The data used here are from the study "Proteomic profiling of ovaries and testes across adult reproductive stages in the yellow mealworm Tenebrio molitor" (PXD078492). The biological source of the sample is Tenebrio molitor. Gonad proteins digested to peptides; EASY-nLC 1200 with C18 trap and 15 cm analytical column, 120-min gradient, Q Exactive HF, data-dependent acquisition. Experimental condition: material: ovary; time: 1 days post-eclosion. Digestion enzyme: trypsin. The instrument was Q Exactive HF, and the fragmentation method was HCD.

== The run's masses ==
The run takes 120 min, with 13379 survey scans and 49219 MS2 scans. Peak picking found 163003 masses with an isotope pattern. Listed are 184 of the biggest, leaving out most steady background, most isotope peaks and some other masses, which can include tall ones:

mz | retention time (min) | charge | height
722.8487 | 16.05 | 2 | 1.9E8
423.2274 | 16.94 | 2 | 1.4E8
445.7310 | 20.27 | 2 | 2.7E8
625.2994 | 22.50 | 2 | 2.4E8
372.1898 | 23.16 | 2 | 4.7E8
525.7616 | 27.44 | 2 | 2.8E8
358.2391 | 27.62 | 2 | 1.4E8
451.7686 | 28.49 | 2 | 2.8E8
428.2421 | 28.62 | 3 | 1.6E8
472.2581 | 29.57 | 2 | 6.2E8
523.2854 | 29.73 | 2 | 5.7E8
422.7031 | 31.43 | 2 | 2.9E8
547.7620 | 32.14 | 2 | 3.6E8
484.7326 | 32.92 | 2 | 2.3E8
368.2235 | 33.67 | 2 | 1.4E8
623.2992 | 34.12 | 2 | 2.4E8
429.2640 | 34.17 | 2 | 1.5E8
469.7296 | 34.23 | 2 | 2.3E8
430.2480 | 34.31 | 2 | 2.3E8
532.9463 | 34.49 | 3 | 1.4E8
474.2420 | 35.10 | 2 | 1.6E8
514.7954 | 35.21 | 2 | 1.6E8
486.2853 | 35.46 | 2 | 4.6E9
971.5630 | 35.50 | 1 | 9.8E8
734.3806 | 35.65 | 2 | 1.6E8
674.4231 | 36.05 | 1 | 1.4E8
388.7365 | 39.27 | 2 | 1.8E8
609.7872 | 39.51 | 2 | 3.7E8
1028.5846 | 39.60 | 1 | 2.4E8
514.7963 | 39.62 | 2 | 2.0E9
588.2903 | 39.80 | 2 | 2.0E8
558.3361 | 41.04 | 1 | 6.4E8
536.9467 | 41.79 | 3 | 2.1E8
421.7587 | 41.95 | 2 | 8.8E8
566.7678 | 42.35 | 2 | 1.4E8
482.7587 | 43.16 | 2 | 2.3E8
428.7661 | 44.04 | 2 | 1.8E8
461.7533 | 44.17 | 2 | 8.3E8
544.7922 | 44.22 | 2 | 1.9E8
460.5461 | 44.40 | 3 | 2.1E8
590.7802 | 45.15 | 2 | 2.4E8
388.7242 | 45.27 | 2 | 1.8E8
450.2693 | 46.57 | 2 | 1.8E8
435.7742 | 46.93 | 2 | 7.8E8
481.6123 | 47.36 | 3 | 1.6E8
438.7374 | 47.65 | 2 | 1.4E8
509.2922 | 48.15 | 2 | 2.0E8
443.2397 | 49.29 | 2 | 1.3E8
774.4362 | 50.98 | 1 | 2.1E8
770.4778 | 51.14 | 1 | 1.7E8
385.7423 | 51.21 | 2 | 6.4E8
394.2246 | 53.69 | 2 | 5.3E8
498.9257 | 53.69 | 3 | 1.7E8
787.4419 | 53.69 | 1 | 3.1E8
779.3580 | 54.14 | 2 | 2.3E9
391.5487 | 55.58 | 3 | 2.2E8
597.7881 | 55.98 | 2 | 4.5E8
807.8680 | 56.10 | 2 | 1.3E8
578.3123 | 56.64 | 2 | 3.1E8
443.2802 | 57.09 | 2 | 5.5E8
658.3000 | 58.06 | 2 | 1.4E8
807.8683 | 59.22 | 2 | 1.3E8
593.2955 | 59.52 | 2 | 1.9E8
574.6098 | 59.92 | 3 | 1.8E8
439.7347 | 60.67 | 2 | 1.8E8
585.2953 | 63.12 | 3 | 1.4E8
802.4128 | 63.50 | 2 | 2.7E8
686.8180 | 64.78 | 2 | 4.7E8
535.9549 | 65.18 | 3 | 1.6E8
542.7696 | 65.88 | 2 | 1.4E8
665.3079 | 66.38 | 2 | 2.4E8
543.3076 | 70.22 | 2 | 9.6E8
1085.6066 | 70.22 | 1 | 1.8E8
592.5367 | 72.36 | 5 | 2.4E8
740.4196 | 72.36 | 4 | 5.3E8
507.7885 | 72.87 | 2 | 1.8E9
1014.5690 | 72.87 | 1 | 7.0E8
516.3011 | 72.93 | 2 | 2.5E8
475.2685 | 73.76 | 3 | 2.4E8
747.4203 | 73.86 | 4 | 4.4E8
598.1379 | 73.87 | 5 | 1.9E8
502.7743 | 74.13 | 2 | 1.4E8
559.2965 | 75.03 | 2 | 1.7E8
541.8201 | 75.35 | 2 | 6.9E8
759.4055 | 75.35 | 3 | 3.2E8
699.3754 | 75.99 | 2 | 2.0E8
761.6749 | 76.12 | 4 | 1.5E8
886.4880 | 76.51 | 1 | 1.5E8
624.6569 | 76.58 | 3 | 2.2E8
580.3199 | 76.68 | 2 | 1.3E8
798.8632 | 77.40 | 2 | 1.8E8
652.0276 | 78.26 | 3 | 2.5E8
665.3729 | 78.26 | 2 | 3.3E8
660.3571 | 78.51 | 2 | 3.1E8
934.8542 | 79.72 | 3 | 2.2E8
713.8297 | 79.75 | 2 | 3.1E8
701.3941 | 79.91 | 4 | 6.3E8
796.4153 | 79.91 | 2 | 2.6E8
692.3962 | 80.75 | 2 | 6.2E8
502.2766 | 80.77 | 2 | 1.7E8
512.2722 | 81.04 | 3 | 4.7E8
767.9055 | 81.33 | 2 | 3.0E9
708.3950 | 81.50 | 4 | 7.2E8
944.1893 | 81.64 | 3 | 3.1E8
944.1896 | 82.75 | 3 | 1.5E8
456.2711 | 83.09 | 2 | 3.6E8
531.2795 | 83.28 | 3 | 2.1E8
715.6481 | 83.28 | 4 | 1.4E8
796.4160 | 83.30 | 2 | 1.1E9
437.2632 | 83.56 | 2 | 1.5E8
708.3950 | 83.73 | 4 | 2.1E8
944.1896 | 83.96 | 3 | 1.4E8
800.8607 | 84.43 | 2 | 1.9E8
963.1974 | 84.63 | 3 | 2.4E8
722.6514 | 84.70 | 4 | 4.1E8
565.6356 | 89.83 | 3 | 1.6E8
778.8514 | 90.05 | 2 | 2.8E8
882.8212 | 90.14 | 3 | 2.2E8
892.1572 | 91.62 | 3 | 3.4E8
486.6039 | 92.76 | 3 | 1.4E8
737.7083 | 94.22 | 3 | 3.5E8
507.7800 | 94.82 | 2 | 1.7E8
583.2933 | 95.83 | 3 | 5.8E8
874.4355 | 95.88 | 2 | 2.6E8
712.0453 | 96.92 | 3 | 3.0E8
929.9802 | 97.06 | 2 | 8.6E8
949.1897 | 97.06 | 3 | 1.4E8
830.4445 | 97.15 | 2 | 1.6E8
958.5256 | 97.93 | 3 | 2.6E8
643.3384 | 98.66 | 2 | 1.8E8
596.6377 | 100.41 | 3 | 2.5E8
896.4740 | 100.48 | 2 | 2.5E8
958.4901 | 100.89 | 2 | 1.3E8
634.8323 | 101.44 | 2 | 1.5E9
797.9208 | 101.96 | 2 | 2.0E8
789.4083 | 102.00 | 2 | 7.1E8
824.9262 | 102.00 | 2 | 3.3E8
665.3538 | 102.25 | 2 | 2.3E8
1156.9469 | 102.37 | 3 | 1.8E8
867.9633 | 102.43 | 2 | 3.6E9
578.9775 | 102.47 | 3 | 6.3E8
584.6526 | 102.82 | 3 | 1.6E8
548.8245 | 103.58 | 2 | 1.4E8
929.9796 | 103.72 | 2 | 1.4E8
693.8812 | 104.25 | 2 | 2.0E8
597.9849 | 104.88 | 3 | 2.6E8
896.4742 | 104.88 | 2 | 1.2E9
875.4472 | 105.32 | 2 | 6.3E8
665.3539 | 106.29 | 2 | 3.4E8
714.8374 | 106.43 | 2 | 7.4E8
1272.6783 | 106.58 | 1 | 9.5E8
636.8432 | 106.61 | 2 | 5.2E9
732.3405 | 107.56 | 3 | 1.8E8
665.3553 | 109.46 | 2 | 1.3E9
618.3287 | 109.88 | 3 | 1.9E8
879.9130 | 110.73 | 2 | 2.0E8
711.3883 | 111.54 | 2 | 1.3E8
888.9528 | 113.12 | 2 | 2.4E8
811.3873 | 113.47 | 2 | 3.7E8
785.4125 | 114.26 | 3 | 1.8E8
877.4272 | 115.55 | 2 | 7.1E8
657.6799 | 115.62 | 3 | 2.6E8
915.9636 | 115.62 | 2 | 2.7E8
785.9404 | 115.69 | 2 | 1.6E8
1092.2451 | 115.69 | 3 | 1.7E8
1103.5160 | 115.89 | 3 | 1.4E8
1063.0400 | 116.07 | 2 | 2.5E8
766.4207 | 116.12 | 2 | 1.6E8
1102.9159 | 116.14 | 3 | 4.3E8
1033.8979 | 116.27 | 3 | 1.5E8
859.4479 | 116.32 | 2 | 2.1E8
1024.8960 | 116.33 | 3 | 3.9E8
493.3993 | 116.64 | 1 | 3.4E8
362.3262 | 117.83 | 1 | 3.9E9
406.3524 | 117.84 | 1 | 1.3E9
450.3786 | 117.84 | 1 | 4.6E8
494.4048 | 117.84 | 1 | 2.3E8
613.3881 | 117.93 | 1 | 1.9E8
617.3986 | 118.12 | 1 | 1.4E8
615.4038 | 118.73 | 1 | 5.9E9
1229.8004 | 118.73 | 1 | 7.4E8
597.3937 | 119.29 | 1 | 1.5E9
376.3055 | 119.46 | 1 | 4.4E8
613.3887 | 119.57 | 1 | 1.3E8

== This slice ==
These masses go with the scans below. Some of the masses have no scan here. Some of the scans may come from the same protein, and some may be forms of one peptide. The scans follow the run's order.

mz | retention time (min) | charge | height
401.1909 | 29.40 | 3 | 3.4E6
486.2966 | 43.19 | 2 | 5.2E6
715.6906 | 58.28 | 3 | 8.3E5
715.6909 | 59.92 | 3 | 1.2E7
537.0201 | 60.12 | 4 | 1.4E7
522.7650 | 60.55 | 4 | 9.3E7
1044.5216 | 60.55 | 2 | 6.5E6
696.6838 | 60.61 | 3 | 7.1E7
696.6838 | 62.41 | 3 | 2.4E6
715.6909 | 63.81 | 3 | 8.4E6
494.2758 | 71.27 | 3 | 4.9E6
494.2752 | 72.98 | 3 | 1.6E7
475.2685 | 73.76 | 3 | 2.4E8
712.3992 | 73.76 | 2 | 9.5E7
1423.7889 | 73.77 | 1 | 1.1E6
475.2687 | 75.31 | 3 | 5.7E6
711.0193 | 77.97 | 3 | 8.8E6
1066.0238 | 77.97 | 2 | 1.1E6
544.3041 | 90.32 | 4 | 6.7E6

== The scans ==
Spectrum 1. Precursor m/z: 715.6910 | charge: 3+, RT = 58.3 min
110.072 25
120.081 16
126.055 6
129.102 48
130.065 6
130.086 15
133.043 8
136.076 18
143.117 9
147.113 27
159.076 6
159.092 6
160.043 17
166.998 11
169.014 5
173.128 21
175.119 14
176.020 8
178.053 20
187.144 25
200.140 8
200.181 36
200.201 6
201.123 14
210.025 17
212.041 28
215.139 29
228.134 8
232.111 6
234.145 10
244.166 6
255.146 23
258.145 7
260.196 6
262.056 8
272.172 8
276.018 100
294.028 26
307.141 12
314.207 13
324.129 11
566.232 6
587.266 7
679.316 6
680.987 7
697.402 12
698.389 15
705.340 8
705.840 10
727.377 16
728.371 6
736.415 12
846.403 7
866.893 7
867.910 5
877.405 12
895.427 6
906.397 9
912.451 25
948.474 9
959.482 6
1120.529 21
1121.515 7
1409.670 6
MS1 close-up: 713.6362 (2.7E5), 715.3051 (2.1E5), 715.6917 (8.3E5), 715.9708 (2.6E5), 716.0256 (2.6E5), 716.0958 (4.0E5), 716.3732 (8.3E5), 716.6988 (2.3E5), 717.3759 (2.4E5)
Possible identities: {"TLVVHADPDD[Carbamidomethyl]LGQGGHELSK": 0.65, "TLVVHADPD[Carbamidomethyl]DLGQGGHELSK": 0.10, "none of these": 0.25}
Positional isomers that this scan does not fully resolve.
Explained peaks, taking the likeliest candidate: 110.072 = Imm-H, 129.102 = y1-H2O, 130.086 = y1-NH3, 147.113 = y1, 187.144 = a2, 215.139 = b2, 234.145 = y2, 314.207 = b3, 324.129 = int(HAD), 705.340 = y13²⁺, 705.840 = y13²⁺ M+1, 727.377 = y7, 866.893 = y16²⁺, 895.427 = y9-NH3, 912.451 = y9, 948.474 = b9, 1120.529 = b10, 1409.670 = y13

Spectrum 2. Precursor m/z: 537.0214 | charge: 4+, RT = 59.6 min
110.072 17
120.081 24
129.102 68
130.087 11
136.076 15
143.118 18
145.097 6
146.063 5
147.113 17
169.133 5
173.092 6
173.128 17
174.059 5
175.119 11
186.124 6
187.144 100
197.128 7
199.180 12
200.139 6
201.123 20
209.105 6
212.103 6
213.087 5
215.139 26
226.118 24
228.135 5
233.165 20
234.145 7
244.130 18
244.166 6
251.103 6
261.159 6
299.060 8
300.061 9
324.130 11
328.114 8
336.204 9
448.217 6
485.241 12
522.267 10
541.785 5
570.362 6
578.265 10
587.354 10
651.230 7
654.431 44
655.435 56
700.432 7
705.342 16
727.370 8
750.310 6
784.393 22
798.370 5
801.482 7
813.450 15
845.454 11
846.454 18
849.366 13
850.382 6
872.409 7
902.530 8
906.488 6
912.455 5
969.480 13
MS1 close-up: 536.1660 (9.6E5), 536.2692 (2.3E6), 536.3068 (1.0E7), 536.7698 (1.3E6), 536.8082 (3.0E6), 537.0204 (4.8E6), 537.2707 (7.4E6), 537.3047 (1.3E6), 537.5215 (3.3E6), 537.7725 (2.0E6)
Possible identities: {"TLVVHADPDDLGQGGH[Carbamidomethyl]ELSK": 0.50, "TLVVHADPDDLGQGGHE[Carbamidomethyl]LSK": 0.20, "none of these": 0.30}
Positional isomers that this scan does not fully resolve.
Explained peaks, taking the likeliest candidate: 110.072 = Imm-H, 129.102 = y1-H2O, 130.087 = y1-NH3, 147.113 = y1, 187.144 = a2, 197.128 = b2-H2O, 215.139 = b2, 234.145 = y2, 324.130 = int(HAD), 328.114 = int(DPD), 336.204 = int(VVH), 448.217 = y8-NH3²⁺, 485.241 = y9²⁺, 541.785 = y10²⁺, 578.265 = y16³⁺, 705.342 = y13²⁺, 727.370 = y6, 784.393 = y7, 798.370 = y15²⁺, 912.455 = y8, 969.480 = y9

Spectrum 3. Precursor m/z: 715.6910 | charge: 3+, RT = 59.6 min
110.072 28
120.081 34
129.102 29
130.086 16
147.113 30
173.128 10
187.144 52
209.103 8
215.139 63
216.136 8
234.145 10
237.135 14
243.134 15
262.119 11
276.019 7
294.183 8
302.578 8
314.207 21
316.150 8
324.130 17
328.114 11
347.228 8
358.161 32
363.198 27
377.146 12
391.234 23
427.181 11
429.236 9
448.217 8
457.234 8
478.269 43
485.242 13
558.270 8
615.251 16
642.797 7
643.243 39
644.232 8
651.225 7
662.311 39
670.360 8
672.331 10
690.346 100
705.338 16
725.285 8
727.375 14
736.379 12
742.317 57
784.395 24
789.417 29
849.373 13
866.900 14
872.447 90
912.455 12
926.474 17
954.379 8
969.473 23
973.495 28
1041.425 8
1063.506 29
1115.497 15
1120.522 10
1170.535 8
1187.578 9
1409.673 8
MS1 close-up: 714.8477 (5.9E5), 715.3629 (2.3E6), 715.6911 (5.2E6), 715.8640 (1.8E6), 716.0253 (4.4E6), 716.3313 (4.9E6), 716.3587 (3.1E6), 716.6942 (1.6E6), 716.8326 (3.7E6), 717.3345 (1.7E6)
Possible identities: {"TLVVHADPDDLGQGGH[Carbamidomethyl]ELSK": 0.50, "TLVVHADPDDLGQGGHE[Carbamidomethyl]LSK": 0.25, "none of these": 0.25}
Positional isomers that this scan does not fully resolve.
Explained peaks, taking the likeliest candidate: 110.072 = Imm-H, 129.102 = y1-H2O, 130.086 = y1-NH3, 147.113 = y1, 187.144 = a2, 215.139 = b2, 216.136 = y2-H2O, 234.145 = y2, 314.207 = b3, 324.130 = int(HAD), 328.114 = int(DPD), 347.228 = y3, 448.217 = y8-NH3²⁺, 485.242 = y9²⁺, 672.331 = b13-H2O²⁺, 705.338 = y13²⁺, 727.375 = y6, 784.395 = y7, 866.900 = y16²⁺, 912.455 = y8, 969.473 = y9, 1063.506 = b10, 1409.673 = y13

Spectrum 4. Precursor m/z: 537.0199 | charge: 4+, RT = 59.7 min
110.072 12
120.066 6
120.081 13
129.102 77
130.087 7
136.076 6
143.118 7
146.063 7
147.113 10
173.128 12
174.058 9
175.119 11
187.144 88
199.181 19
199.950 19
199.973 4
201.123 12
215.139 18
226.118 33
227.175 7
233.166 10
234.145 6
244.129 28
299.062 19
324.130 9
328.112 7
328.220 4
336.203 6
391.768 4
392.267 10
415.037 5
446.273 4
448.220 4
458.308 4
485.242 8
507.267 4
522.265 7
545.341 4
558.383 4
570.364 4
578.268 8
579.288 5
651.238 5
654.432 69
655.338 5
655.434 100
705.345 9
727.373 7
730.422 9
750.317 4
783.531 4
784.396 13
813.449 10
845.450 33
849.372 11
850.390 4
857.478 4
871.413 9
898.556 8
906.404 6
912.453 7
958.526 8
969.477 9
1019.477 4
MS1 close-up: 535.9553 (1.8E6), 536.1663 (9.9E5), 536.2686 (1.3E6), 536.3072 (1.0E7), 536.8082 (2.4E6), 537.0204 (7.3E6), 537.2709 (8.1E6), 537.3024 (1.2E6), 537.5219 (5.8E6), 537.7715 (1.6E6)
Possible identities: {"TLVVHADPDDLGQGGH[Carbamidomethyl]ELSK": 0.25, "TLVVHADPDDLGQGGHE[Carbamidomethyl]LSK": 0.10, "none of these": 0.65}
Positional isomers that this scan does not fully resolve.
Explained peaks, taking the likeliest candidate: 110.072 = Imm-H, 129.102 = y1-H2O, 130.087 = y1-NH3, 147.113 = y1, 187.144 = a2, 215.139 = b2, 234.145 = y2, 324.130 = int(HAD), 328.112 = int(DPD), 336.203 = int(VVH), 448.220 = y8-NH3²⁺, 485.242 = y9²⁺, 578.268 = y16³⁺, 727.373 = y6, 784.396 = y7, 912.453 = y8, 969.477 = y9

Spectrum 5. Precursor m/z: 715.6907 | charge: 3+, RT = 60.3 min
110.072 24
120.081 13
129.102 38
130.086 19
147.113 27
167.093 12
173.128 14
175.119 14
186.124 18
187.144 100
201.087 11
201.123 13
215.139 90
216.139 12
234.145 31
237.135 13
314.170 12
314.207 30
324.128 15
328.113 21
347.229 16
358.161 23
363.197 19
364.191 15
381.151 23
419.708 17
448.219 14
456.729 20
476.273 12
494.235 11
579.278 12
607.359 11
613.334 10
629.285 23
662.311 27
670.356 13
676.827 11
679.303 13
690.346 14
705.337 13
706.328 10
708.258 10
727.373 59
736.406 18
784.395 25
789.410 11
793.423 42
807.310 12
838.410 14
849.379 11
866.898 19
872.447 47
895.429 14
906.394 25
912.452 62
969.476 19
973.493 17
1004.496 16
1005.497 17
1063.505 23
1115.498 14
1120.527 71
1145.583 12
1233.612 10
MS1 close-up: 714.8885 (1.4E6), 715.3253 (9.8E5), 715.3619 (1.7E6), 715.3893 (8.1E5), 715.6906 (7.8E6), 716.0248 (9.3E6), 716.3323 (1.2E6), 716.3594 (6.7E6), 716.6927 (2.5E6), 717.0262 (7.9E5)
Possible identities: {"TLVVH[Carbamidomethyl]ADPDDLGQGGHELSK": 0.70, "none of these": 0.30}
Explained peaks: 110.072 = Imm-H, 129.102 = y1-H2O, 130.086 = y1-NH3, 147.113 = y1, 173.128 = int(LS-CO), 187.144 = a2, 201.123 = int(LS), 215.139 = b2, 234.145 = y2, 314.207 = b3, 324.128 = int(GHE), 328.113 = int(DPD), 347.229 = y3, 364.191 = y7²⁺, 381.151 = int(H[Carbamidomethyl]AD), 419.708 = y8-NH3²⁺, 448.219 = y9-NH3²⁺, 456.729 = y9²⁺, 476.273 = y4, 607.359 = b5, 613.334 = y5, 670.356 = y6, 676.827 = y13²⁺, 727.373 = y7, 793.423 = b7, 838.410 = y8-NH3, 866.898 = y16²⁺, 895.429 = y9-NH3, 912.452 = y9, 1005.497 = b9, 1120.527 = b10, 1233.612 = b11

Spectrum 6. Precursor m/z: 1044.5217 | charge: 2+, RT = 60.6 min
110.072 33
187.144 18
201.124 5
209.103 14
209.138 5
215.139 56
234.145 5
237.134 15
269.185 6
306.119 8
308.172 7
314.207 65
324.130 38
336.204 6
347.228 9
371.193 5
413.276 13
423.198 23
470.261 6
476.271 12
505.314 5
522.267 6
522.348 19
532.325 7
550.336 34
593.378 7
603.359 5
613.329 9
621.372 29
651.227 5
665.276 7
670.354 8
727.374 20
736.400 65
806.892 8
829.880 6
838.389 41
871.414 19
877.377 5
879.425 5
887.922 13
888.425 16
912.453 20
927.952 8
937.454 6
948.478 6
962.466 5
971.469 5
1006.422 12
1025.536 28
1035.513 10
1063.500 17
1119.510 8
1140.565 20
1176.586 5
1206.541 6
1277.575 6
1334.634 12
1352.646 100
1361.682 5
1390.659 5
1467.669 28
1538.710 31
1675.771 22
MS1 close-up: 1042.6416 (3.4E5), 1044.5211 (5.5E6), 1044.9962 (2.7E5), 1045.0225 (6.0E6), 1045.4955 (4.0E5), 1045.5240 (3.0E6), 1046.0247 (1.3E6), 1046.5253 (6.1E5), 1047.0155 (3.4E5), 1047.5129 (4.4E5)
Possible identities: {"TLVVHADPDDLGQGGHELSK": 0.99}
Explained peaks: 110.072 = Imm-H, 187.144 = a2, 201.124 = int(LS), 209.103 = int(HA), 209.138 = int(VH-CO), 215.139 = b2, 234.145 = y2, 237.134 = int(VH), 308.172 = int(VHA), 314.207 = b3, 324.130 = int(HAD), 336.204 = int(VVH), 347.228 = y3, 413.276 = b4, 423.198 = int(VHAD), 476.271 = y4, 532.325 = b5-H2O, 550.336 = b5, 593.378 = a6, 603.359 = b6-H2O, 613.329 = y5, 621.372 = b6, 670.354 = y6, 727.374 = y7, 736.400 = b7, 806.892 = b16²⁺, 829.880 = y16-NH3²⁺, 838.389 = y16²⁺, 871.414 = b17²⁺, 887.922 = y17²⁺, 888.425 = y17²⁺ M+1, 912.453 = y9, 927.952 = b18²⁺, 937.454 = y18²⁺, 948.478 = b9, 962.466 = b19-H2O²⁺, 971.469 = b19²⁺, 1025.536 = y10, 1035.513 = precursor-H2O²⁺, 1063.500 = b10, 1140.565 = y11, 1176.586 = b11, 1334.634 = y13-H2O, 1352.646 = y13, 1361.682 = b13, 1467.669 = y14, 1538.710 = y15, 1675.771 = y16

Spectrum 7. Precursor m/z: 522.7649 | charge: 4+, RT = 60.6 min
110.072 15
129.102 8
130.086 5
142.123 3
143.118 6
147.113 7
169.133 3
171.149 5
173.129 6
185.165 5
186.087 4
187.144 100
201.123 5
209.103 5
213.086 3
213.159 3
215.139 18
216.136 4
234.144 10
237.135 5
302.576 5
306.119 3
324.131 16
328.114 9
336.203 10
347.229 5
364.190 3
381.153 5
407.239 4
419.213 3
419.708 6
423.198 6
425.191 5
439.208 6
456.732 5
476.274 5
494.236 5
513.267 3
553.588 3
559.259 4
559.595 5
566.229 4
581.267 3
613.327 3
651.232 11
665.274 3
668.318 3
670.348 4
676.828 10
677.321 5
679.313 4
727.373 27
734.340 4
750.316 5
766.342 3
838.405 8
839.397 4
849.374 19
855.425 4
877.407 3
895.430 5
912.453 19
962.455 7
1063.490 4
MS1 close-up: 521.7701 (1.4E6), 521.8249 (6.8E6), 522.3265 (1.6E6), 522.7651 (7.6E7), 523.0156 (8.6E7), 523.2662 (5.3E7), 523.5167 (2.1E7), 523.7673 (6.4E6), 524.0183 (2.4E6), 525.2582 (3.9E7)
Same neutral mass as scan 6, in a different charge state and at about the same time. Shared peaks include scan 6's b10, y2, y3, y4, y5, y6, y7 and y9.
Possible identities: {"TLVVHADPDDLGQGGHELSK": 0.99}
Explained peaks: 110.072 = Imm-H, 129.102 = y1-H2O, 130.086 = y1-NH3, 147.113 = y1, 173.129 = int(LS-CO), 185.165 = int(LV-CO), 186.087 = int(GQ), 187.144 = a2, 201.123 = int(LS), 209.103 = int(HA), 213.086 = int(DP), 213.159 = int(LV), 215.139 = b2, 216.136 = y2-H2O, 234.144 = y2, 237.135 = int(VH), 324.131 = int(HAD), 328.114 = int(DPD), 336.203 = int(VVH), 347.229 = y3, 364.190 = y7²⁺, 381.153 = int(GGHE), 407.239 = int(VVHA), 419.213 = y8-H2O²⁺, 419.708 = y8-NH3²⁺, 423.198 = int(VHAD), 456.732 = y9²⁺, 476.274 = y4, 513.267 = y10²⁺, 559.259 = y16³⁺, 559.595 = y16³⁺ M+1, 581.267 = b17³⁺, 613.327 = y5, 668.318 = y13-NH3²⁺, 670.348 = y6, 676.828 = y13²⁺, 727.373 = y7, 734.340 = y14²⁺, 838.405 = y8-NH3, 855.425 = y8, 895.430 = y9-NH3, 912.453 = y9, 962.455 = b19-H2O²⁺, 1063.490 = b10

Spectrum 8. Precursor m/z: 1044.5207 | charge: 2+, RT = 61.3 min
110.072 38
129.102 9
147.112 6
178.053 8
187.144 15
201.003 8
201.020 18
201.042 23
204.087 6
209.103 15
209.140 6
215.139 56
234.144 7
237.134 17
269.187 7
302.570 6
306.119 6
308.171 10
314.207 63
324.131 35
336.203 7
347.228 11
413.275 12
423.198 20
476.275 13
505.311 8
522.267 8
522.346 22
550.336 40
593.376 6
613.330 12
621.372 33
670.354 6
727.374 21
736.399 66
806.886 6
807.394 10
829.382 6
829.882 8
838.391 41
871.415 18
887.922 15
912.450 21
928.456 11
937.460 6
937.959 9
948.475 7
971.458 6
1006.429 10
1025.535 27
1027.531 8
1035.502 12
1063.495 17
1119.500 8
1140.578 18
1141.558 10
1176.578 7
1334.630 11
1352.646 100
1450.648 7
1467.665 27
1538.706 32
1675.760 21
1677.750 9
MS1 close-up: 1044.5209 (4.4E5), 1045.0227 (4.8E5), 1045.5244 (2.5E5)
The same precursor as scan 6. The peaks in common include that scan's y11, y13, y14, y15, y16, y16²⁺, y17²⁺ and y18²⁺.
Possible identities: {"TLVVHADPDDLGQGGHELSK": 0.99}
Explained peaks: 110.072 = Imm-H, 129.102 = y1-H2O, 147.112 = y1, 187.144 = a2, 209.103 = int(HA), 209.140 = int(VH-CO), 215.139 = b2, 234.144 = y2, 237.134 = int(VH), 308.171 = int(VHA), 314.207 = b3, 324.131 = int(HAD), 336.203 = int(VVH), 347.228 = y3, 413.275 = b4, 423.198 = int(VHAD), 476.275 = y4, 550.336 = b5, 593.376 = a6, 613.330 = y5, 621.372 = b6, 670.354 = y6, 727.374 = y7, 736.399 = b7, 806.886 = b16²⁺, 807.394 = b16²⁺ M+1, 829.382 = y16-H2O²⁺, 829.882 = y16-NH3²⁺, 838.391 = y16²⁺, 871.415 = b17²⁺, 887.922 = y17²⁺, 912.450 = y9, 928.456 = y18-H2O²⁺, 937.460 = y18²⁺, 937.959 = y18²⁺ M+1, 948.475 = b9, 971.458 = b19²⁺, 1025.535 = y10, 1035.502 = precursor-H2O²⁺, 1063.495 = b10, 1140.578 = y11, 1176.578 = b11, 1334.630 = y13-H2O, 1352.646 = y13, 1450.648 = y14-NH3, 1467.665 = y14, 1538.706 = y15, 1675.760 = y16

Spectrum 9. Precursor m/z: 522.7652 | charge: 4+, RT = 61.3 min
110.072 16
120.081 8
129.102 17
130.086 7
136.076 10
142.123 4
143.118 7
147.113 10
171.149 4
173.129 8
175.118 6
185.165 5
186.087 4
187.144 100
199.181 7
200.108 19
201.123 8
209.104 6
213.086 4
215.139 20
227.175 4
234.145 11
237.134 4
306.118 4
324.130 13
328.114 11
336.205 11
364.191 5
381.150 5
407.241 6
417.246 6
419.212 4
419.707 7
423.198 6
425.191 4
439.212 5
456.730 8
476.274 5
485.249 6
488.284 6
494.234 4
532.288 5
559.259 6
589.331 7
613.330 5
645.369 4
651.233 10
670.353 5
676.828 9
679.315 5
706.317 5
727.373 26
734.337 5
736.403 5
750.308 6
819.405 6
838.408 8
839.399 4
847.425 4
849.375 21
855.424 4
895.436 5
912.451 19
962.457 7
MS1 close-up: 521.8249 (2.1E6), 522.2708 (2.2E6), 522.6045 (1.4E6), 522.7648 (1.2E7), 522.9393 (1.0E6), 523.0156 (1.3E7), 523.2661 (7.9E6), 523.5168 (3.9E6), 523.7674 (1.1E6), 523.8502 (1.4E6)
The same precursor as scan 7. Shared peaks include that scan's y7, y7²⁺, y8, y9, y9²⁺, y13²⁺, y14²⁺ and y16³⁺.
Possible identities: {"TLVVHADPDDLGQGGHELSK": 0.99}
Explained peaks: 110.072 = Imm-H, 129.102 = y1-H2O, 130.086 = y1-NH3, 147.113 = y1, 173.129 = int(LS-CO), 186.087 = int(GQ), 187.144 = a2, 201.123 = int(LS), 209.104 = int(HA), 213.086 = int(DP), 215.139 = b2, 234.145 = y2, 237.134 = int(VH), 324.130 = int(HAD), 328.114 = int(DPD), 336.205 = int(VVH), 364.191 = y7²⁺, 381.150 = int(GGHE), 407.241 = int(VVHA), 419.212 = y8-H2O²⁺, 419.707 = y8-NH3²⁺, 423.198 = int(VHAD), 456.730 = y9²⁺, 476.274 = y4, 559.259 = y16³⁺, 613.330 = y5, 670.353 = y6, 676.828 = y13²⁺, 727.373 = y7, 734.337 = y14²⁺, 736.403 = b7, 838.408 = y8-NH3, 855.424 = y8, 895.436 = y9-NH3, 912.451 = y9, 962.457 = b19-H2O²⁺

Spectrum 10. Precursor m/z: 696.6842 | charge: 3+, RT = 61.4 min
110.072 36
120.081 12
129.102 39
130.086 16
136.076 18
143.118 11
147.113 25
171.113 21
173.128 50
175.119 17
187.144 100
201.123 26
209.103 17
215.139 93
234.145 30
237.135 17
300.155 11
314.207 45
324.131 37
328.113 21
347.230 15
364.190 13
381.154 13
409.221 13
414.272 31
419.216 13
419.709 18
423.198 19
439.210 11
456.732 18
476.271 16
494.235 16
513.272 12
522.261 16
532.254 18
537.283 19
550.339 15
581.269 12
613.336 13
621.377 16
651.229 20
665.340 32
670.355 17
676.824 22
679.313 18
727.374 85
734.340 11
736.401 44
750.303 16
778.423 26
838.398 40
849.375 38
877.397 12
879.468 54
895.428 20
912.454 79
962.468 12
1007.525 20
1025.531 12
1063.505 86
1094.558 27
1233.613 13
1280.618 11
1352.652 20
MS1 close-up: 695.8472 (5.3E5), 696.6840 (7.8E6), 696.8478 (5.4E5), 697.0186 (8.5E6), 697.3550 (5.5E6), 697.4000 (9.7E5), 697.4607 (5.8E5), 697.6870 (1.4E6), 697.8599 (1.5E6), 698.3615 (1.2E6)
The same neutral mass as scan 7, at another charge. The peaks in common include that scan's y6, y7, y7²⁺, y9, y9²⁺, y10²⁺, y13²⁺ and y14²⁺.
Possible identities: {"TLVVHADPDDLGQGGHELSK": 0.99}
Explained peaks: 110.072 = Imm-H, 129.102 = y1-H2O, 130.086 = y1-NH3, 143.118 = int(LG-CO), 147.113 = y1, 171.113 = int(LG), 173.128 = int(LS-CO), 187.144 = a2, 201.123 = int(LS), 209.103 = int(HA), 215.139 = b2, 234.145 = y2, 237.135 = int(VH), 314.207 = b3, 324.131 = int(HAD), 328.113 = int(DPD), 347.230 = y3, 364.190 = y7²⁺, 381.154 = int(GGHE), 419.216 = y8-H2O²⁺, 419.709 = y8-NH3²⁺, 423.198 = int(VHAD), 456.732 = y9²⁺, 476.271 = y4, 513.272 = y10²⁺, 532.254 = b10²⁺, 550.339 = b5, 613.336 = y5, 621.377 = b6, 670.355 = y6, 676.824 = y13²⁺, 727.374 = y7, 734.340 = y14²⁺, 736.401 = b7, 838.398 = y16²⁺, 895.428 = y9-NH3, 912.454 = y9, 962.468 = b19-H2O²⁺, 1007.525 = y10-H2O, 1025.531 = y10, 1063.505 = b10, 1233.613 = b12, 1352.652 = y13

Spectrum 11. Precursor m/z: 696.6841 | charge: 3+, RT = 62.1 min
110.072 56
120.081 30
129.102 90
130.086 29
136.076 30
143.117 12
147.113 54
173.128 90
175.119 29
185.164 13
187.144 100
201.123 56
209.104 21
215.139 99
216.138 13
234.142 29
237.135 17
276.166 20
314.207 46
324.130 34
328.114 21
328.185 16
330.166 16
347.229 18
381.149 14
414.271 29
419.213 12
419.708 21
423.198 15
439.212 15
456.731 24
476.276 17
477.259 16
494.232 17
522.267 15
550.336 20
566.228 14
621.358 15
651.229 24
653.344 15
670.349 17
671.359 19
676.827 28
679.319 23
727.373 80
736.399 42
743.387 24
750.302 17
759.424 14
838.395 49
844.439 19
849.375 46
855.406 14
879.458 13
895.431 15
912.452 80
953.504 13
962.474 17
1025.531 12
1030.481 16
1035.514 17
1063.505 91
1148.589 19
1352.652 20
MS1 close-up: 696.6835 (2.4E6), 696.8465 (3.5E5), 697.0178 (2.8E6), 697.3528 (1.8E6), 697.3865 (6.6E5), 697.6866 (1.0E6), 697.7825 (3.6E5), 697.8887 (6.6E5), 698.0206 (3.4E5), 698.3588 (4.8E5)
The same neutral mass as scan 7, in a different charge state. The peaks in common include scan 7's y2, y3, y4, y6, y7, y9, y9²⁺ and y13²⁺.
Possible identities: {"TLVVHADPDDLGQGGHELSK": 0.99}
Explained peaks: 110.072 = Imm-H, 129.102 = y1-H2O, 130.086 = y1-NH3, 147.113 = y1, 173.128 = int(LS-CO), 187.144 = a2, 201.123 = int(LS), 209.104 = int(HA), 215.139 = b2, 216.138 = y2-H2O, 234.142 = y2, 237.135 = int(VH), 314.207 = b3, 324.130 = int(HAD), 328.114 = int(DPD), 330.166 = int(ELS), 347.229 = y3, 381.149 = int(GGHE), 419.213 = y8-H2O²⁺, 419.708 = y8-NH3²⁺, 423.198 = int(VHAD), 456.731 = y9²⁺, 476.276 = y4, 550.336 = b5, 670.349 = y6, 676.827 = y13²⁺, 727.373 = y7, 736.399 = b7, 838.395 = y16²⁺, 895.431 = y9-NH3, 912.452 = y9, 962.474 = b19-H2O²⁺, 1025.531 = y10, 1035.514 = a10, 1063.505 = b10, 1352.652 = y13

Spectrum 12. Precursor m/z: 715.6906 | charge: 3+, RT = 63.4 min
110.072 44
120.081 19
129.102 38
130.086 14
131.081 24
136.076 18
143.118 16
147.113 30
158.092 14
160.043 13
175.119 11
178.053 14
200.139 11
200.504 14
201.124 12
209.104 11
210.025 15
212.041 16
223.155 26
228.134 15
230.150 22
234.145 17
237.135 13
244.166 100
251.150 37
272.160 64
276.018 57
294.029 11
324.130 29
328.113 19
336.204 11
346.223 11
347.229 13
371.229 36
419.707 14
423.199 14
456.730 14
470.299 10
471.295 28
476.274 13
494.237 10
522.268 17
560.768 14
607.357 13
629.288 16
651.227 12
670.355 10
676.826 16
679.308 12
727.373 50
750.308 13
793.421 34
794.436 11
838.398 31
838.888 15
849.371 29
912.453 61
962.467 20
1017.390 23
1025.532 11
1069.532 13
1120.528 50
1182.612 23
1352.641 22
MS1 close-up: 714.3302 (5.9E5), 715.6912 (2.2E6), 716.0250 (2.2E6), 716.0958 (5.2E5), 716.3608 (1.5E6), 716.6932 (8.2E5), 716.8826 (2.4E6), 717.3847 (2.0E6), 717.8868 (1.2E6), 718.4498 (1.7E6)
Relative to scan 9, the neutral mass is about 57.02 Da heavier. Recurring here: that scan's y1, y2, y4, y6, y7, y9, y9²⁺ and y13²⁺. Shifted by that mass: that scan's b2 to 272.160, b7 to 793.421.
Possible identities: {"[Carbamidomethyl]-TLVVHADPDDLGQGGHELSK": 0.60, "none of these": 0.40}
Explained peaks: 110.072 = Imm-H, 129.102 = y1-H2O, 130.086 = y1-NH3, 131.081 = a1, 147.113 = y1, 201.124 = int(LS), 209.104 = int(HA), 234.145 = y2, 237.135 = int(VH), 244.166 = a2, 272.160 = b2, 324.130 = int(HAD), 328.113 = int(DPD), 336.204 = int(VVH), 347.229 = y3, 371.229 = b3, 419.707 = y8-NH3²⁺, 423.199 = int(VHAD), 456.730 = y9²⁺, 470.299 = b4, 476.274 = y4, 560.768 = b10²⁺, 607.357 = b5, 670.355 = y6, 676.826 = y13²⁺, 727.373 = y7, 793.421 = b7, 912.453 = y9, 1025.532 = y10, 1120.528 = b10, 1352.641 = y13

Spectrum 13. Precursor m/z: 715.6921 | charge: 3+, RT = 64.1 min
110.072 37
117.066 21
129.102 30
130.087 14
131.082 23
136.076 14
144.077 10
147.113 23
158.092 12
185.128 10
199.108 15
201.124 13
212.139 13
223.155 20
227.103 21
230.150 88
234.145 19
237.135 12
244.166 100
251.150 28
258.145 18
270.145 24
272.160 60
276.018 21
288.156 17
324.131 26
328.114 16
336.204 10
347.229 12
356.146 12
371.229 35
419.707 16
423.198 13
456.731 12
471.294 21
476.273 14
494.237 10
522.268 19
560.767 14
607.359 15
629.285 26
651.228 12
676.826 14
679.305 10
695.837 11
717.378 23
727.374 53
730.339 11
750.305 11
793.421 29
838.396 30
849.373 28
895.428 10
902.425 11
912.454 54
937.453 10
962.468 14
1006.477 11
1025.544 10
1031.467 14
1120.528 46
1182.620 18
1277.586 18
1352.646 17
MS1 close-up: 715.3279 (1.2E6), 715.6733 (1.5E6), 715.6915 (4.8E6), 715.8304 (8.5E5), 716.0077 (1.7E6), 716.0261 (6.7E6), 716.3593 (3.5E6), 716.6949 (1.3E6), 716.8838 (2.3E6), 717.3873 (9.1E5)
Possible identities: {"[Carbamidomethyl]-TLVVHADPDDLGQGGHELSK": 0.50, "none of these": 0.50}
Explained peaks: 110.072 = Imm-H, 129.102 = y1-H2O, 130.087 = y1-NH3, 131.082 = a1, 147.113 = y1, 201.124 = int(LS), 234.145 = y2, 237.135 = int(VH), 244.166 = a2, 272.160 = b2, 324.131 = int(HAD), 328.114 = int(DPD), 336.204 = int(VVH), 347.229 = y3, 371.229 = b3, 419.707 = y8-NH3²⁺, 423.198 = int(VHAD), 456.731 = y9²⁺, 476.273 = y4, 560.767 = b10²⁺, 607.359 = b5, 676.826 = y13²⁺, 727.374 = y7, 793.421 = b7, 838.396 = y16²⁺, 895.428 = y9-NH3, 912.454 = y9, 937.453 = y18²⁺, 1025.544 = y10, 1120.528 = b10, 1352.646 = y13

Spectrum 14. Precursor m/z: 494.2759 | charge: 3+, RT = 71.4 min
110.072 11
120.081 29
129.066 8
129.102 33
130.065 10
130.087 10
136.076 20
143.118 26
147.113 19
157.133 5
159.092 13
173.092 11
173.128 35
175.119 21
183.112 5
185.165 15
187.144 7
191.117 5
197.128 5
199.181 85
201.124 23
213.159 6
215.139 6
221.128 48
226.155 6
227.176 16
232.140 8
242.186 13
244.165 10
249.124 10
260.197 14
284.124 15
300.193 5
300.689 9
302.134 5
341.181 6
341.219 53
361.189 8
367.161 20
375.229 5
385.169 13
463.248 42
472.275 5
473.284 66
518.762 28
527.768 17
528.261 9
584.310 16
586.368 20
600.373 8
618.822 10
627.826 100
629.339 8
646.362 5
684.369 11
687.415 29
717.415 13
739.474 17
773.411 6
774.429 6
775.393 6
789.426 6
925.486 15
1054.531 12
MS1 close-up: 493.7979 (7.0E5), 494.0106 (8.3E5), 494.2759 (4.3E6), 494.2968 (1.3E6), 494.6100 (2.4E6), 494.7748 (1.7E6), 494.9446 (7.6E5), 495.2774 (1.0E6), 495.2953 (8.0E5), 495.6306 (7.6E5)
Possible identities: {"LISLEGEH[Carbamidomethyl]SIIGR": 0.55, "LISLEGE[Carbamidomethyl]HSIIGR": 0.20, "none of these": 0.25}
Positional isomers that this scan does not fully resolve.
Explained peaks, taking the likeliest candidate: 110.072 = Imm-H, 175.119 = y1, 199.181 = a2, 227.176 = b2, 232.140 = y2, 463.248 = y8²⁺, 518.762 = y9-H2O²⁺, 527.768 = y9²⁺, 584.310 = y10²⁺, 618.822 = y11-H2O²⁺, 627.826 = y11²⁺, 684.369 = y12²⁺, 925.486 = y8, 1054.531 = y9

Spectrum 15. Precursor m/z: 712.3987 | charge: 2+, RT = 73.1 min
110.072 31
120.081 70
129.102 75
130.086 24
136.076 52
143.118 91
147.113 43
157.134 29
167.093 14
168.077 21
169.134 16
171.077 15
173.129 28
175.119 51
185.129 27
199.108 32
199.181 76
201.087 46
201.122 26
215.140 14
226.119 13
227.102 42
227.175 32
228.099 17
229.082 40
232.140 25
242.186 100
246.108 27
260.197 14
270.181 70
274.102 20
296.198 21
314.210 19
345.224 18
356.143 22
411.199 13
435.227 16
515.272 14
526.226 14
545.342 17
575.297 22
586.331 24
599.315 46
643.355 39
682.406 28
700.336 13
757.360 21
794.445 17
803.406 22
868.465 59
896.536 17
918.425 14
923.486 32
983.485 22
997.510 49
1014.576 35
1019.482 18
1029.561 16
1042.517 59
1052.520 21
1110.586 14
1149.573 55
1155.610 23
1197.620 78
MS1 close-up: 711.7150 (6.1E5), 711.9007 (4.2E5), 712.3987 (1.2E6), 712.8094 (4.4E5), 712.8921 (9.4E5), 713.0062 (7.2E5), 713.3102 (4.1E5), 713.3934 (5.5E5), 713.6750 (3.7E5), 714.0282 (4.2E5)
Possible identities: {"LISLEGEHSIIGR": 0.99}
Explained peaks: 110.072 = Imm-H, 175.119 = y1, 199.181 = a2, 227.175 = b2, 232.140 = y2, 296.198 = b3-H2O, 314.210 = b3, 345.224 = y3, 545.342 = y5, 599.315 = y11²⁺, 682.406 = y6, 868.465 = y8, 997.510 = y9, 1110.586 = y10, 1197.620 = y11

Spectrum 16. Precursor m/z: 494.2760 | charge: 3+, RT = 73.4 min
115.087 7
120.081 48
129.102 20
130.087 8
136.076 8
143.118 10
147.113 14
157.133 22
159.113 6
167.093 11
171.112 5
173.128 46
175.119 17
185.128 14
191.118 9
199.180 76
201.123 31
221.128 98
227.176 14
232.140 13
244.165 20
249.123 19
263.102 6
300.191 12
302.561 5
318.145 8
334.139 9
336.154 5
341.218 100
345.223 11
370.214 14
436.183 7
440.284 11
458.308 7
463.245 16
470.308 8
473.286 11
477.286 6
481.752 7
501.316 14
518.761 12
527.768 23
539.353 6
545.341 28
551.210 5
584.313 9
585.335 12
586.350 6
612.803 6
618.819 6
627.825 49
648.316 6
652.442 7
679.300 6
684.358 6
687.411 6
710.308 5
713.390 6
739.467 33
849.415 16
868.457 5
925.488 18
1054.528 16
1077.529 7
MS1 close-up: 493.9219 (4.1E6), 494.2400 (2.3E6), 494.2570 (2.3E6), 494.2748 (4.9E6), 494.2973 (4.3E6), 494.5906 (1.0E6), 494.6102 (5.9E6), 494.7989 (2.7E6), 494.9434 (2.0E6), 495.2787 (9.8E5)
Compared with scan 15, this peptide measures about 57.02 Da heavier. The peaks in common include that scan's b2, y1, y2, y3 and y5. Moved by the same mass, divided by the ion's charge: that scan's y8 to 925.488, y9 to 1054.528, y11²⁺ to 627.825.
Possible identities: {"LISLEGEH[Carbamidomethyl]SIIGR": 0.85, "none of these": 0.15}
Explained peaks: 175.119 = y1, 199.180 = a2, 227.176 = b2, 232.140 = y2, 345.223 = y3, 370.214 = y6²⁺, 458.308 = y4, 463.245 = y8²⁺, 518.761 = y9-H2O²⁺, 527.768 = y9²⁺, 545.341 = y5, 584.313 = y10²⁺, 618.819 = y11-H2O²⁺, 627.825 = y11²⁺, 868.457 = y7, 925.488 = y8, 1054.528 = y9

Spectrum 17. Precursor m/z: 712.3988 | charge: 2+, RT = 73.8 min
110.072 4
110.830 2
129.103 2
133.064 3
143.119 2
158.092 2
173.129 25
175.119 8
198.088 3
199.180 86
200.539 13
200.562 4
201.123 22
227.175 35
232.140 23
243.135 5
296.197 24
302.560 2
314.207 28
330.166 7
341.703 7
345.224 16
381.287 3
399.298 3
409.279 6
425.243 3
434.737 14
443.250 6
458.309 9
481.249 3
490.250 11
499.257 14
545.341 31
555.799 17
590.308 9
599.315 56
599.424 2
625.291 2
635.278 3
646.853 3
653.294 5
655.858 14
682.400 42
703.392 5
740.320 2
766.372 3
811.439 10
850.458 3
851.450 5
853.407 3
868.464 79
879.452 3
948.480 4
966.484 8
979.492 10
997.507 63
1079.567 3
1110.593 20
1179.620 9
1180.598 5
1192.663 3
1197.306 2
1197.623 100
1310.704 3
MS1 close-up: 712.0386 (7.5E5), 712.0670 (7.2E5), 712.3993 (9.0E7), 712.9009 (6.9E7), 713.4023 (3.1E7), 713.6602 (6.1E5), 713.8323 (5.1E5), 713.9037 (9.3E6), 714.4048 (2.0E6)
Same precursor as scan 15. Shared peaks include that scan's y3, y5, y6, y8, y9, y10, y11 and y11²⁺.
Possible identities: {"LISLEGEHSIIGR": 0.99}
Explained peaks: 110.072 = Imm-H, 158.092 = y1-NH3, 173.129 = int(IS-CO), 175.119 = y1, 199.180 = a2, 201.123 = int(IS), 227.175 = b2, 232.140 = y2, 243.135 = int(LE), 296.197 = b3-H2O, 314.207 = b3, 330.166 = int(SLE), 341.703 = y6²⁺, 345.224 = y3, 409.279 = b4-H2O, 434.737 = y8²⁺, 443.250 = int(ISLE), 458.309 = y4, 490.250 = y9-H2O²⁺, 499.257 = y9²⁺, 545.341 = y5, 555.799 = y10²⁺, 590.308 = y11-H2O²⁺, 599.315 = y11²⁺, 646.853 = y12-H2O²⁺, 655.858 = y12²⁺, 682.400 = y6, 703.392 = precursor-H2O²⁺, 811.439 = y7, 850.458 = y8-H2O, 868.464 = y8, 879.452 = b8, 948.480 = b9-H2O, 966.484 = b9, 979.492 = y9-H2O, 997.507 = y9, 1079.567 = b10, 1110.593 = y10, 1179.620 = y11-H2O, 1180.598 = y11-NH3, 1192.663 = b11, 1197.623 = y11, 1310.704 = y12

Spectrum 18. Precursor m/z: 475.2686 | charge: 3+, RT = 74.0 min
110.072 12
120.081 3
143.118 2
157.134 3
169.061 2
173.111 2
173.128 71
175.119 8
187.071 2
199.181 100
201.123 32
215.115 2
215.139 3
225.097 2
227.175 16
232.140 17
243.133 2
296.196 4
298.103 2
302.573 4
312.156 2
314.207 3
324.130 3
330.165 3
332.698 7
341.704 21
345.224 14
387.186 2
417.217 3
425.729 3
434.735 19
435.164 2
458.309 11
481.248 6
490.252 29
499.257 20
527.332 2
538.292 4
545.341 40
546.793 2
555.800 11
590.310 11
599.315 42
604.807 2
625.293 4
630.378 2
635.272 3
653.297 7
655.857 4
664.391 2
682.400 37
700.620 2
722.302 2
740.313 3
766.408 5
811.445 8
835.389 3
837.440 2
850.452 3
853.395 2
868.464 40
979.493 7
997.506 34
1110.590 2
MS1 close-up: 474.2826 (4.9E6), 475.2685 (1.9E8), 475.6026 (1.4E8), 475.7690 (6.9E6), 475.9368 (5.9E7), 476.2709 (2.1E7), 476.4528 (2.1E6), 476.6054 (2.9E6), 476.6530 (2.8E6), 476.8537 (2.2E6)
Same neutral mass as scan 17, in a different charge state and at about the same time. Recurring here: that scan's y8, y8²⁺, y9, y9²⁺, y10, y10²⁺, y11²⁺ and y12²⁺.
Possible identities: {"LISLEGEHSIIGR": 0.99}
Explained peaks: 110.072 = Imm-H, 169.061 = int(EG-H2O), 173.128 = int(IS-CO), 175.119 = y1, 187.071 = int(EG), 199.181 = a2, 201.123 = int(IS), 215.115 = y2-NH3, 215.139 = int(LE-CO), 225.097 = int(HS), 227.175 = b2, 232.140 = y2, 243.133 = int(LE), 296.196 = b3-H2O, 312.156 = int(SLE-H2O), 314.207 = b3, 324.130 = int(GEH), 330.165 = int(SLE), 332.698 = y6-H2O²⁺, 341.704 = y6²⁺, 345.224 = y3, 387.186 = int(SLEG), 425.729 = y8-H2O²⁺, 434.735 = y8²⁺, 458.309 = y4, 490.252 = y9-H2O²⁺, 499.257 = y9²⁺, 527.332 = y5-H2O, 545.341 = y5, 546.793 = y10-H2O²⁺, 555.800 = y10²⁺, 590.310 = y11-H2O²⁺, 599.315 = y11²⁺, 655.857 = y12²⁺, 664.391 = y6-H2O, 682.400 = y6, 811.445 = y7, 850.452 = y8-H2O, 868.464 = y8, 979.493 = y9-H2O, 997.506 = y9, 1110.590 = y10

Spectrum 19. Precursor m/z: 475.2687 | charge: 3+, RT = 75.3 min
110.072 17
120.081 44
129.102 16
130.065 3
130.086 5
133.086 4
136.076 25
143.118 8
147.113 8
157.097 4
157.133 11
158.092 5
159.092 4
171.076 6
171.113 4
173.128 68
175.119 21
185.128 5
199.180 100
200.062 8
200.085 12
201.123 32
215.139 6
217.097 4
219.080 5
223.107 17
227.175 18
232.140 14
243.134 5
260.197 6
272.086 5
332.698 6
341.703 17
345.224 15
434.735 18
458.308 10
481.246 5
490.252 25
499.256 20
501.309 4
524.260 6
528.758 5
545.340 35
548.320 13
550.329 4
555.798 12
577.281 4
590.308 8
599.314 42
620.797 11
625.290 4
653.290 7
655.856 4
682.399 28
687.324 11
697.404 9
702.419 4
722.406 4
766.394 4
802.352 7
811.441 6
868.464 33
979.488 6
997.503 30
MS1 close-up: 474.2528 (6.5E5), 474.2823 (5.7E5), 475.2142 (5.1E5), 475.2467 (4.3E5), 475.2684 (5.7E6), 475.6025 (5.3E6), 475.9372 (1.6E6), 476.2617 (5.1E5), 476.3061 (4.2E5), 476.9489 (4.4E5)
Same precursor as scan 18. Shared peaks include scan 18's y7, y8, y8²⁺, y9, y9²⁺, y10²⁺, y11²⁺ and y12²⁺.
Possible identities: {"LISLEGEHSIIGR": 0.99}
Explained peaks: 110.072 = Imm-H, 143.118 = int(IG-CO), 158.092 = y1-NH3, 171.113 = int(IG), 173.128 = int(IS-CO), 175.119 = y1, 199.180 = a2, 201.123 = int(IS), 215.139 = int(LE-CO), 227.175 = b2, 232.140 = y2, 243.134 = int(LE), 332.698 = y6-H2O²⁺, 341.703 = y6²⁺, 345.224 = y3, 434.735 = y8²⁺, 458.308 = y4, 490.252 = y9-H2O²⁺, 499.256 = y9²⁺, 545.340 = y5, 555.798 = y10²⁺, 590.308 = y11-H2O²⁺, 599.314 = y11²⁺, 655.856 = y12²⁺, 682.399 = y6, 811.441 = y7, 868.464 = y8, 979.488 = y9-H2O, 997.503 = y9

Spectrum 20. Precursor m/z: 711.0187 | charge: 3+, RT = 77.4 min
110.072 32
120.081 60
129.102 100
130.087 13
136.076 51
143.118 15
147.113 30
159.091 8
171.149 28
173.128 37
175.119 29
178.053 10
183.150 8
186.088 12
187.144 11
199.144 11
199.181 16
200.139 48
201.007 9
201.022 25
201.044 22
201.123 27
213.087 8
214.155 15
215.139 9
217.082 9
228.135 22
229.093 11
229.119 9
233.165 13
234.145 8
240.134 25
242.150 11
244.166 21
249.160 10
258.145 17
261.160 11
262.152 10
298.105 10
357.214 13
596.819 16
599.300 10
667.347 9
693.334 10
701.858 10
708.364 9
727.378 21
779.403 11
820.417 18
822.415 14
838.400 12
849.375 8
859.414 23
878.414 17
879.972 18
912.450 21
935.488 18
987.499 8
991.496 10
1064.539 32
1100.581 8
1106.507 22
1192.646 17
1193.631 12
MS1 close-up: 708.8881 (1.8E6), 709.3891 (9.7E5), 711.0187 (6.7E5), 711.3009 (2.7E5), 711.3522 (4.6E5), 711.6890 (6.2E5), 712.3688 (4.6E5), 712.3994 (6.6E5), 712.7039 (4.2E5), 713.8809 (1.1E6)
Relative to scan 9, this peptide measures about 43.00 Da heavier. The peaks in common include scan 9's y1, y2, y7 and y9. Shifted by that mass: scan 9's b2 to 258.145, b7 to 779.403.
Possible identities: {"[Carbamyl]-TLVVHADPDDLGQGGHELSK": 0.85, "none of these": 0.15}
Explained peaks: 110.072 = Imm-H, 129.102 = y1-H2O, 130.087 = y1-NH3, 147.113 = y1, 234.145 = y2, 240.134 = b2-H2O, 258.145 = b2, 357.214 = b3, 727.378 = y7, 779.403 = b7, 838.400 = y16²⁺, 912.450 = y9, 991.496 = b9, 1106.507 = b10

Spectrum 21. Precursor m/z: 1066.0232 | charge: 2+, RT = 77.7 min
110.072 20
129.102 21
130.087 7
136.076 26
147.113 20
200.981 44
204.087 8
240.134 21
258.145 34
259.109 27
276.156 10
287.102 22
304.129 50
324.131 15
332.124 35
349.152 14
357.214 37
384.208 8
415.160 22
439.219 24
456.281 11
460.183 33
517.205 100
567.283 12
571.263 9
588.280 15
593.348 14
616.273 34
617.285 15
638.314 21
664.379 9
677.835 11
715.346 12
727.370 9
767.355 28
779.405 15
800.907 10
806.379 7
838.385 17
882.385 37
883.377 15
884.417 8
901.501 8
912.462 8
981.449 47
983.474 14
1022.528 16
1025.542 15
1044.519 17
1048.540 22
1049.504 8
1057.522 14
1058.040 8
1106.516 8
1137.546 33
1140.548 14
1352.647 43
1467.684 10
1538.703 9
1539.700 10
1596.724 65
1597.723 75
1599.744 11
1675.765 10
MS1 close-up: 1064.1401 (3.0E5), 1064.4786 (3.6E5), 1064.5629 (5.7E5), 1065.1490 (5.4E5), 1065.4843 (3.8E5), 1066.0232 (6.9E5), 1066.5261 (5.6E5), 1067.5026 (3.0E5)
The same neutral mass as scan 20, in a different charge state and at about the same time. Recurring here: scan 20's b2, b3, b7, b10, y1, y7, y9 and y16²⁺.
Possible identities: {"[Carbamyl]-TLVVHADPDDLGQGGHELSK": 0.80, "none of these": 0.20}
Explained peaks: 110.072 = Imm-H, 129.102 = y1-H2O, 130.087 = y1-NH3, 147.113 = y1, 240.134 = b2-H2O, 258.145 = b2, 324.131 = int(HAD), 357.214 = b3, 456.281 = b4, 593.348 = b5, 664.379 = b6, 727.370 = y7, 779.405 = b7, 838.385 = y16²⁺, 912.462 = y9, 1025.542 = y10, 1057.522 = precursor-NH3²⁺, 1106.516 = b10, 1140.548 = y11, 1352.647 = y13, 1467.684 = y14, 1538.703 = y15, 1539.700 = y15 M+1, 1675.765 = y16

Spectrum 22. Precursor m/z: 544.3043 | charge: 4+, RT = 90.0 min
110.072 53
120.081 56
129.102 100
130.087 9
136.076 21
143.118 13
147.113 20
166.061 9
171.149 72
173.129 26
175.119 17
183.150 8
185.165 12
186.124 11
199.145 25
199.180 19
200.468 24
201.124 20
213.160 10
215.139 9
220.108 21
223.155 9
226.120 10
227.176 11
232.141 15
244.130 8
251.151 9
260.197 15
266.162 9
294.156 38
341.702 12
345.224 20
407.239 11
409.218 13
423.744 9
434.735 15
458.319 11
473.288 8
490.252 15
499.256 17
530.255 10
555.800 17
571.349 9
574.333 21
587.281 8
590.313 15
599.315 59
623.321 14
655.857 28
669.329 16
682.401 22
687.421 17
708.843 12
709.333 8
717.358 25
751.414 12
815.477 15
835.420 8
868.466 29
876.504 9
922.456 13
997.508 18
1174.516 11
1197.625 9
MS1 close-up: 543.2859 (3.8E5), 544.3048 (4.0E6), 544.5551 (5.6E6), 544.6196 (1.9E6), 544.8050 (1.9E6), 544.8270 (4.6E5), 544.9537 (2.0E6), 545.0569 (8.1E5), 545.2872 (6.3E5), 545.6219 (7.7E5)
Compared with scan 16, the neutral mass is about 693.38 Da heavier. Recurring here: that scan's y1, y2 and y3.
Possible identities: {"[Carbamidomethyl]-VHITDKLISLEGEHSIIGR": 0.60, "VH[Carbamidomethyl]ITDKLISLEGEHSIIGR": 0.15, "none of these": 0.25}
Positional isomers that this scan does not fully resolve.
Explained peaks, taking the likeliest candidate: 110.072 = Imm-H, 129.102 = a1, 173.129 = int(IS-CO), 175.119 = y1, 199.180 = int(LI-CO), 201.124 = int(IS), 215.139 = int(IT), 223.155 = int(HI-CO), 227.176 = int(LI), 232.141 = y2, 244.130 = int(DK), 251.151 = int(HI), 266.162 = a2, 294.156 = b2, 341.702 = y6²⁺, 345.224 = y3, 407.239 = b3, 423.744 = b7-H2O²⁺, 434.735 = y8²⁺, 490.252 = y9-H2O²⁺, 499.256 = y9²⁺, 555.800 = y10²⁺, 590.313 = y11-H2O²⁺, 599.315 = y11²⁺, 623.321 = b5, 655.857 = y12²⁺, 682.401 = y6, 751.414 = b6, 868.466 = y8, 997.508 = y9, 1197.625 = y11

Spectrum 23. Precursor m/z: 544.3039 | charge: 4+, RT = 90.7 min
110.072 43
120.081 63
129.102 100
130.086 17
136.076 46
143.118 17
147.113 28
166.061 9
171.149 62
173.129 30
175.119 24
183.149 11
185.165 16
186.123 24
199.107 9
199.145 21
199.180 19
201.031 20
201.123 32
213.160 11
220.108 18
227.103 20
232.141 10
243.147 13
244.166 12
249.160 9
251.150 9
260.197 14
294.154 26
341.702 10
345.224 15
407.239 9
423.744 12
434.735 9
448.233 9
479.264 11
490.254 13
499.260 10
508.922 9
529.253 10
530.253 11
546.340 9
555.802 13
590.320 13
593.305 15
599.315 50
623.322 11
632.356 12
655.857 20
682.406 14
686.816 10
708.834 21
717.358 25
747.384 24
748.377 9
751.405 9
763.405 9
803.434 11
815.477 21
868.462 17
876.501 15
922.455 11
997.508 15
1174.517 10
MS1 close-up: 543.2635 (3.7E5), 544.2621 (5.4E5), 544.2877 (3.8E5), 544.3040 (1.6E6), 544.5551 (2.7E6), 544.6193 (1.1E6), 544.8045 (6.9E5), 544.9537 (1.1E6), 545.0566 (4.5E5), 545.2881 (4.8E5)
Against scan 16, the neutral mass is about 693.38 Da heavier. Recurring here: that scan's y1, y2 and y3.
Possible identities: {"[Carbamidomethyl]-VHITDKLISLEGEHSIIGR": 0.55, "VH[Carbamidomethyl]ITDKLISLEGEHSIIGR": 0.15, "none of these": 0.30}
Positional isomers that this scan does not fully resolve.
Explained peaks, taking the likeliest candidate: 110.072 = Imm-H, 129.102 = a1, 175.119 = y1, 232.141 = y2, 294.154 = b2, 341.702 = y6²⁺, 345.224 = y3, 407.239 = b3, 423.744 = b7-H2O²⁺, 434.735 = y8²⁺, 490.254 = y9-H2O²⁺, 499.260 = y9²⁺, 555.802 = y10²⁺, 599.315 = y11²⁺, 623.322 = b5, 655.857 = y12²⁺, 682.406 = y6, 751.405 = b6, 868.462 = y8, 997.508 = y9

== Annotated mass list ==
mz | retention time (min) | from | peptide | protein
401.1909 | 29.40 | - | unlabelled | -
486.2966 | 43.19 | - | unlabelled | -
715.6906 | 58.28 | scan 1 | TLVVHADPDD[Carbamidomethyl]LGQGGHELSK (uncertain) | Superoxide dismutase [Cu-Zn] (A0A076G467), if the peptide is right
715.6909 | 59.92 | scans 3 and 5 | TLVVH[Carbamidomethyl]ADPDDLGQGGHELSK (uncertain) | Superoxide dismutase [Cu-Zn] (A0A076G467), if the peptide is right
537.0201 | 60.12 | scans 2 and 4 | TLVVHADPDDLGQGGH[Carbamidomethyl]ELSK (only a guess) | Superoxide dismutase [Cu-Zn] (A0A076G467), if the peptide is right
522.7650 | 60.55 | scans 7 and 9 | TLVVHADPDDLGQGGHELSK | Superoxide dismutase [Cu-Zn] (A0A076G467)
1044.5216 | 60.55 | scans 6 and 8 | TLVVHADPDDLGQGGHELSK | Superoxide dismutase [Cu-Zn] (A0A076G467)
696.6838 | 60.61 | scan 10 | TLVVHADPDDLGQGGHELSK | Superoxide dismutase [Cu-Zn] (A0A076G467)
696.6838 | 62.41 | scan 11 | TLVVHADPDDLGQGGHELSK | Superoxide dismutase [Cu-Zn] (A0A076G467)
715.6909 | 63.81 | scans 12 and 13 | [Carbamidomethyl]-TLVVHADPDDLGQGGHELSK (uncertain) | Superoxide dismutase [Cu-Zn] (A0A076G467), if the peptide is right
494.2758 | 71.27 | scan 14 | LISLEGEH[Carbamidomethyl]SIIGR (uncertain) | Superoxide dismutase [Cu-Zn] (A0A076G467), if the peptide is right
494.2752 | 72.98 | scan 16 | LISLEGEH[Carbamidomethyl]SIIGR | Superoxide dismutase [Cu-Zn] (A0A076G467)
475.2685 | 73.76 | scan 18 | LISLEGEHSIIGR | Superoxide dismutase [Cu-Zn] (A0A076G467)
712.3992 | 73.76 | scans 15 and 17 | LISLEGEHSIIGR | Superoxide dismutase [Cu-Zn] (A0A076G467)
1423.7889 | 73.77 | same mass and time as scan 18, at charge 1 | LISLEGEHSIIGR | Superoxide dismutase [Cu-Zn] (A0A076G467)
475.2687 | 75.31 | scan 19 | LISLEGEHSIIGR | Superoxide dismutase [Cu-Zn] (A0A076G467)
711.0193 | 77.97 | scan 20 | [Carbamyl]-TLVVHADPDDLGQGGHELSK | Superoxide dismutase [Cu-Zn] (A0A076G467)
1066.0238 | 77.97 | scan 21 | [Carbamyl]-TLVVHADPDDLGQGGHELSK (uncertain) | Superoxide dismutase [Cu-Zn] (A0A076G467), if the peptide is right
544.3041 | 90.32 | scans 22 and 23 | [Carbamidomethyl]-VHITDKLISLEGEHSIIGR (uncertain) | Superoxide dismutase [Cu-Zn] (A0A076G467), if the peptide is right

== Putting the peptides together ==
- Scans 6, 7, 8, 9, 10, 11, 15, 16, 17, 18, 19 and 20: 2 peptides of Superoxide dismutase [Cu-Zn] (A0A076G467). These scans cover residues 102-134 of its 153 residues. Scans 1, 2, 3, 4, 5, 12, 13, 14, 21, 22 and 23 may belong here too.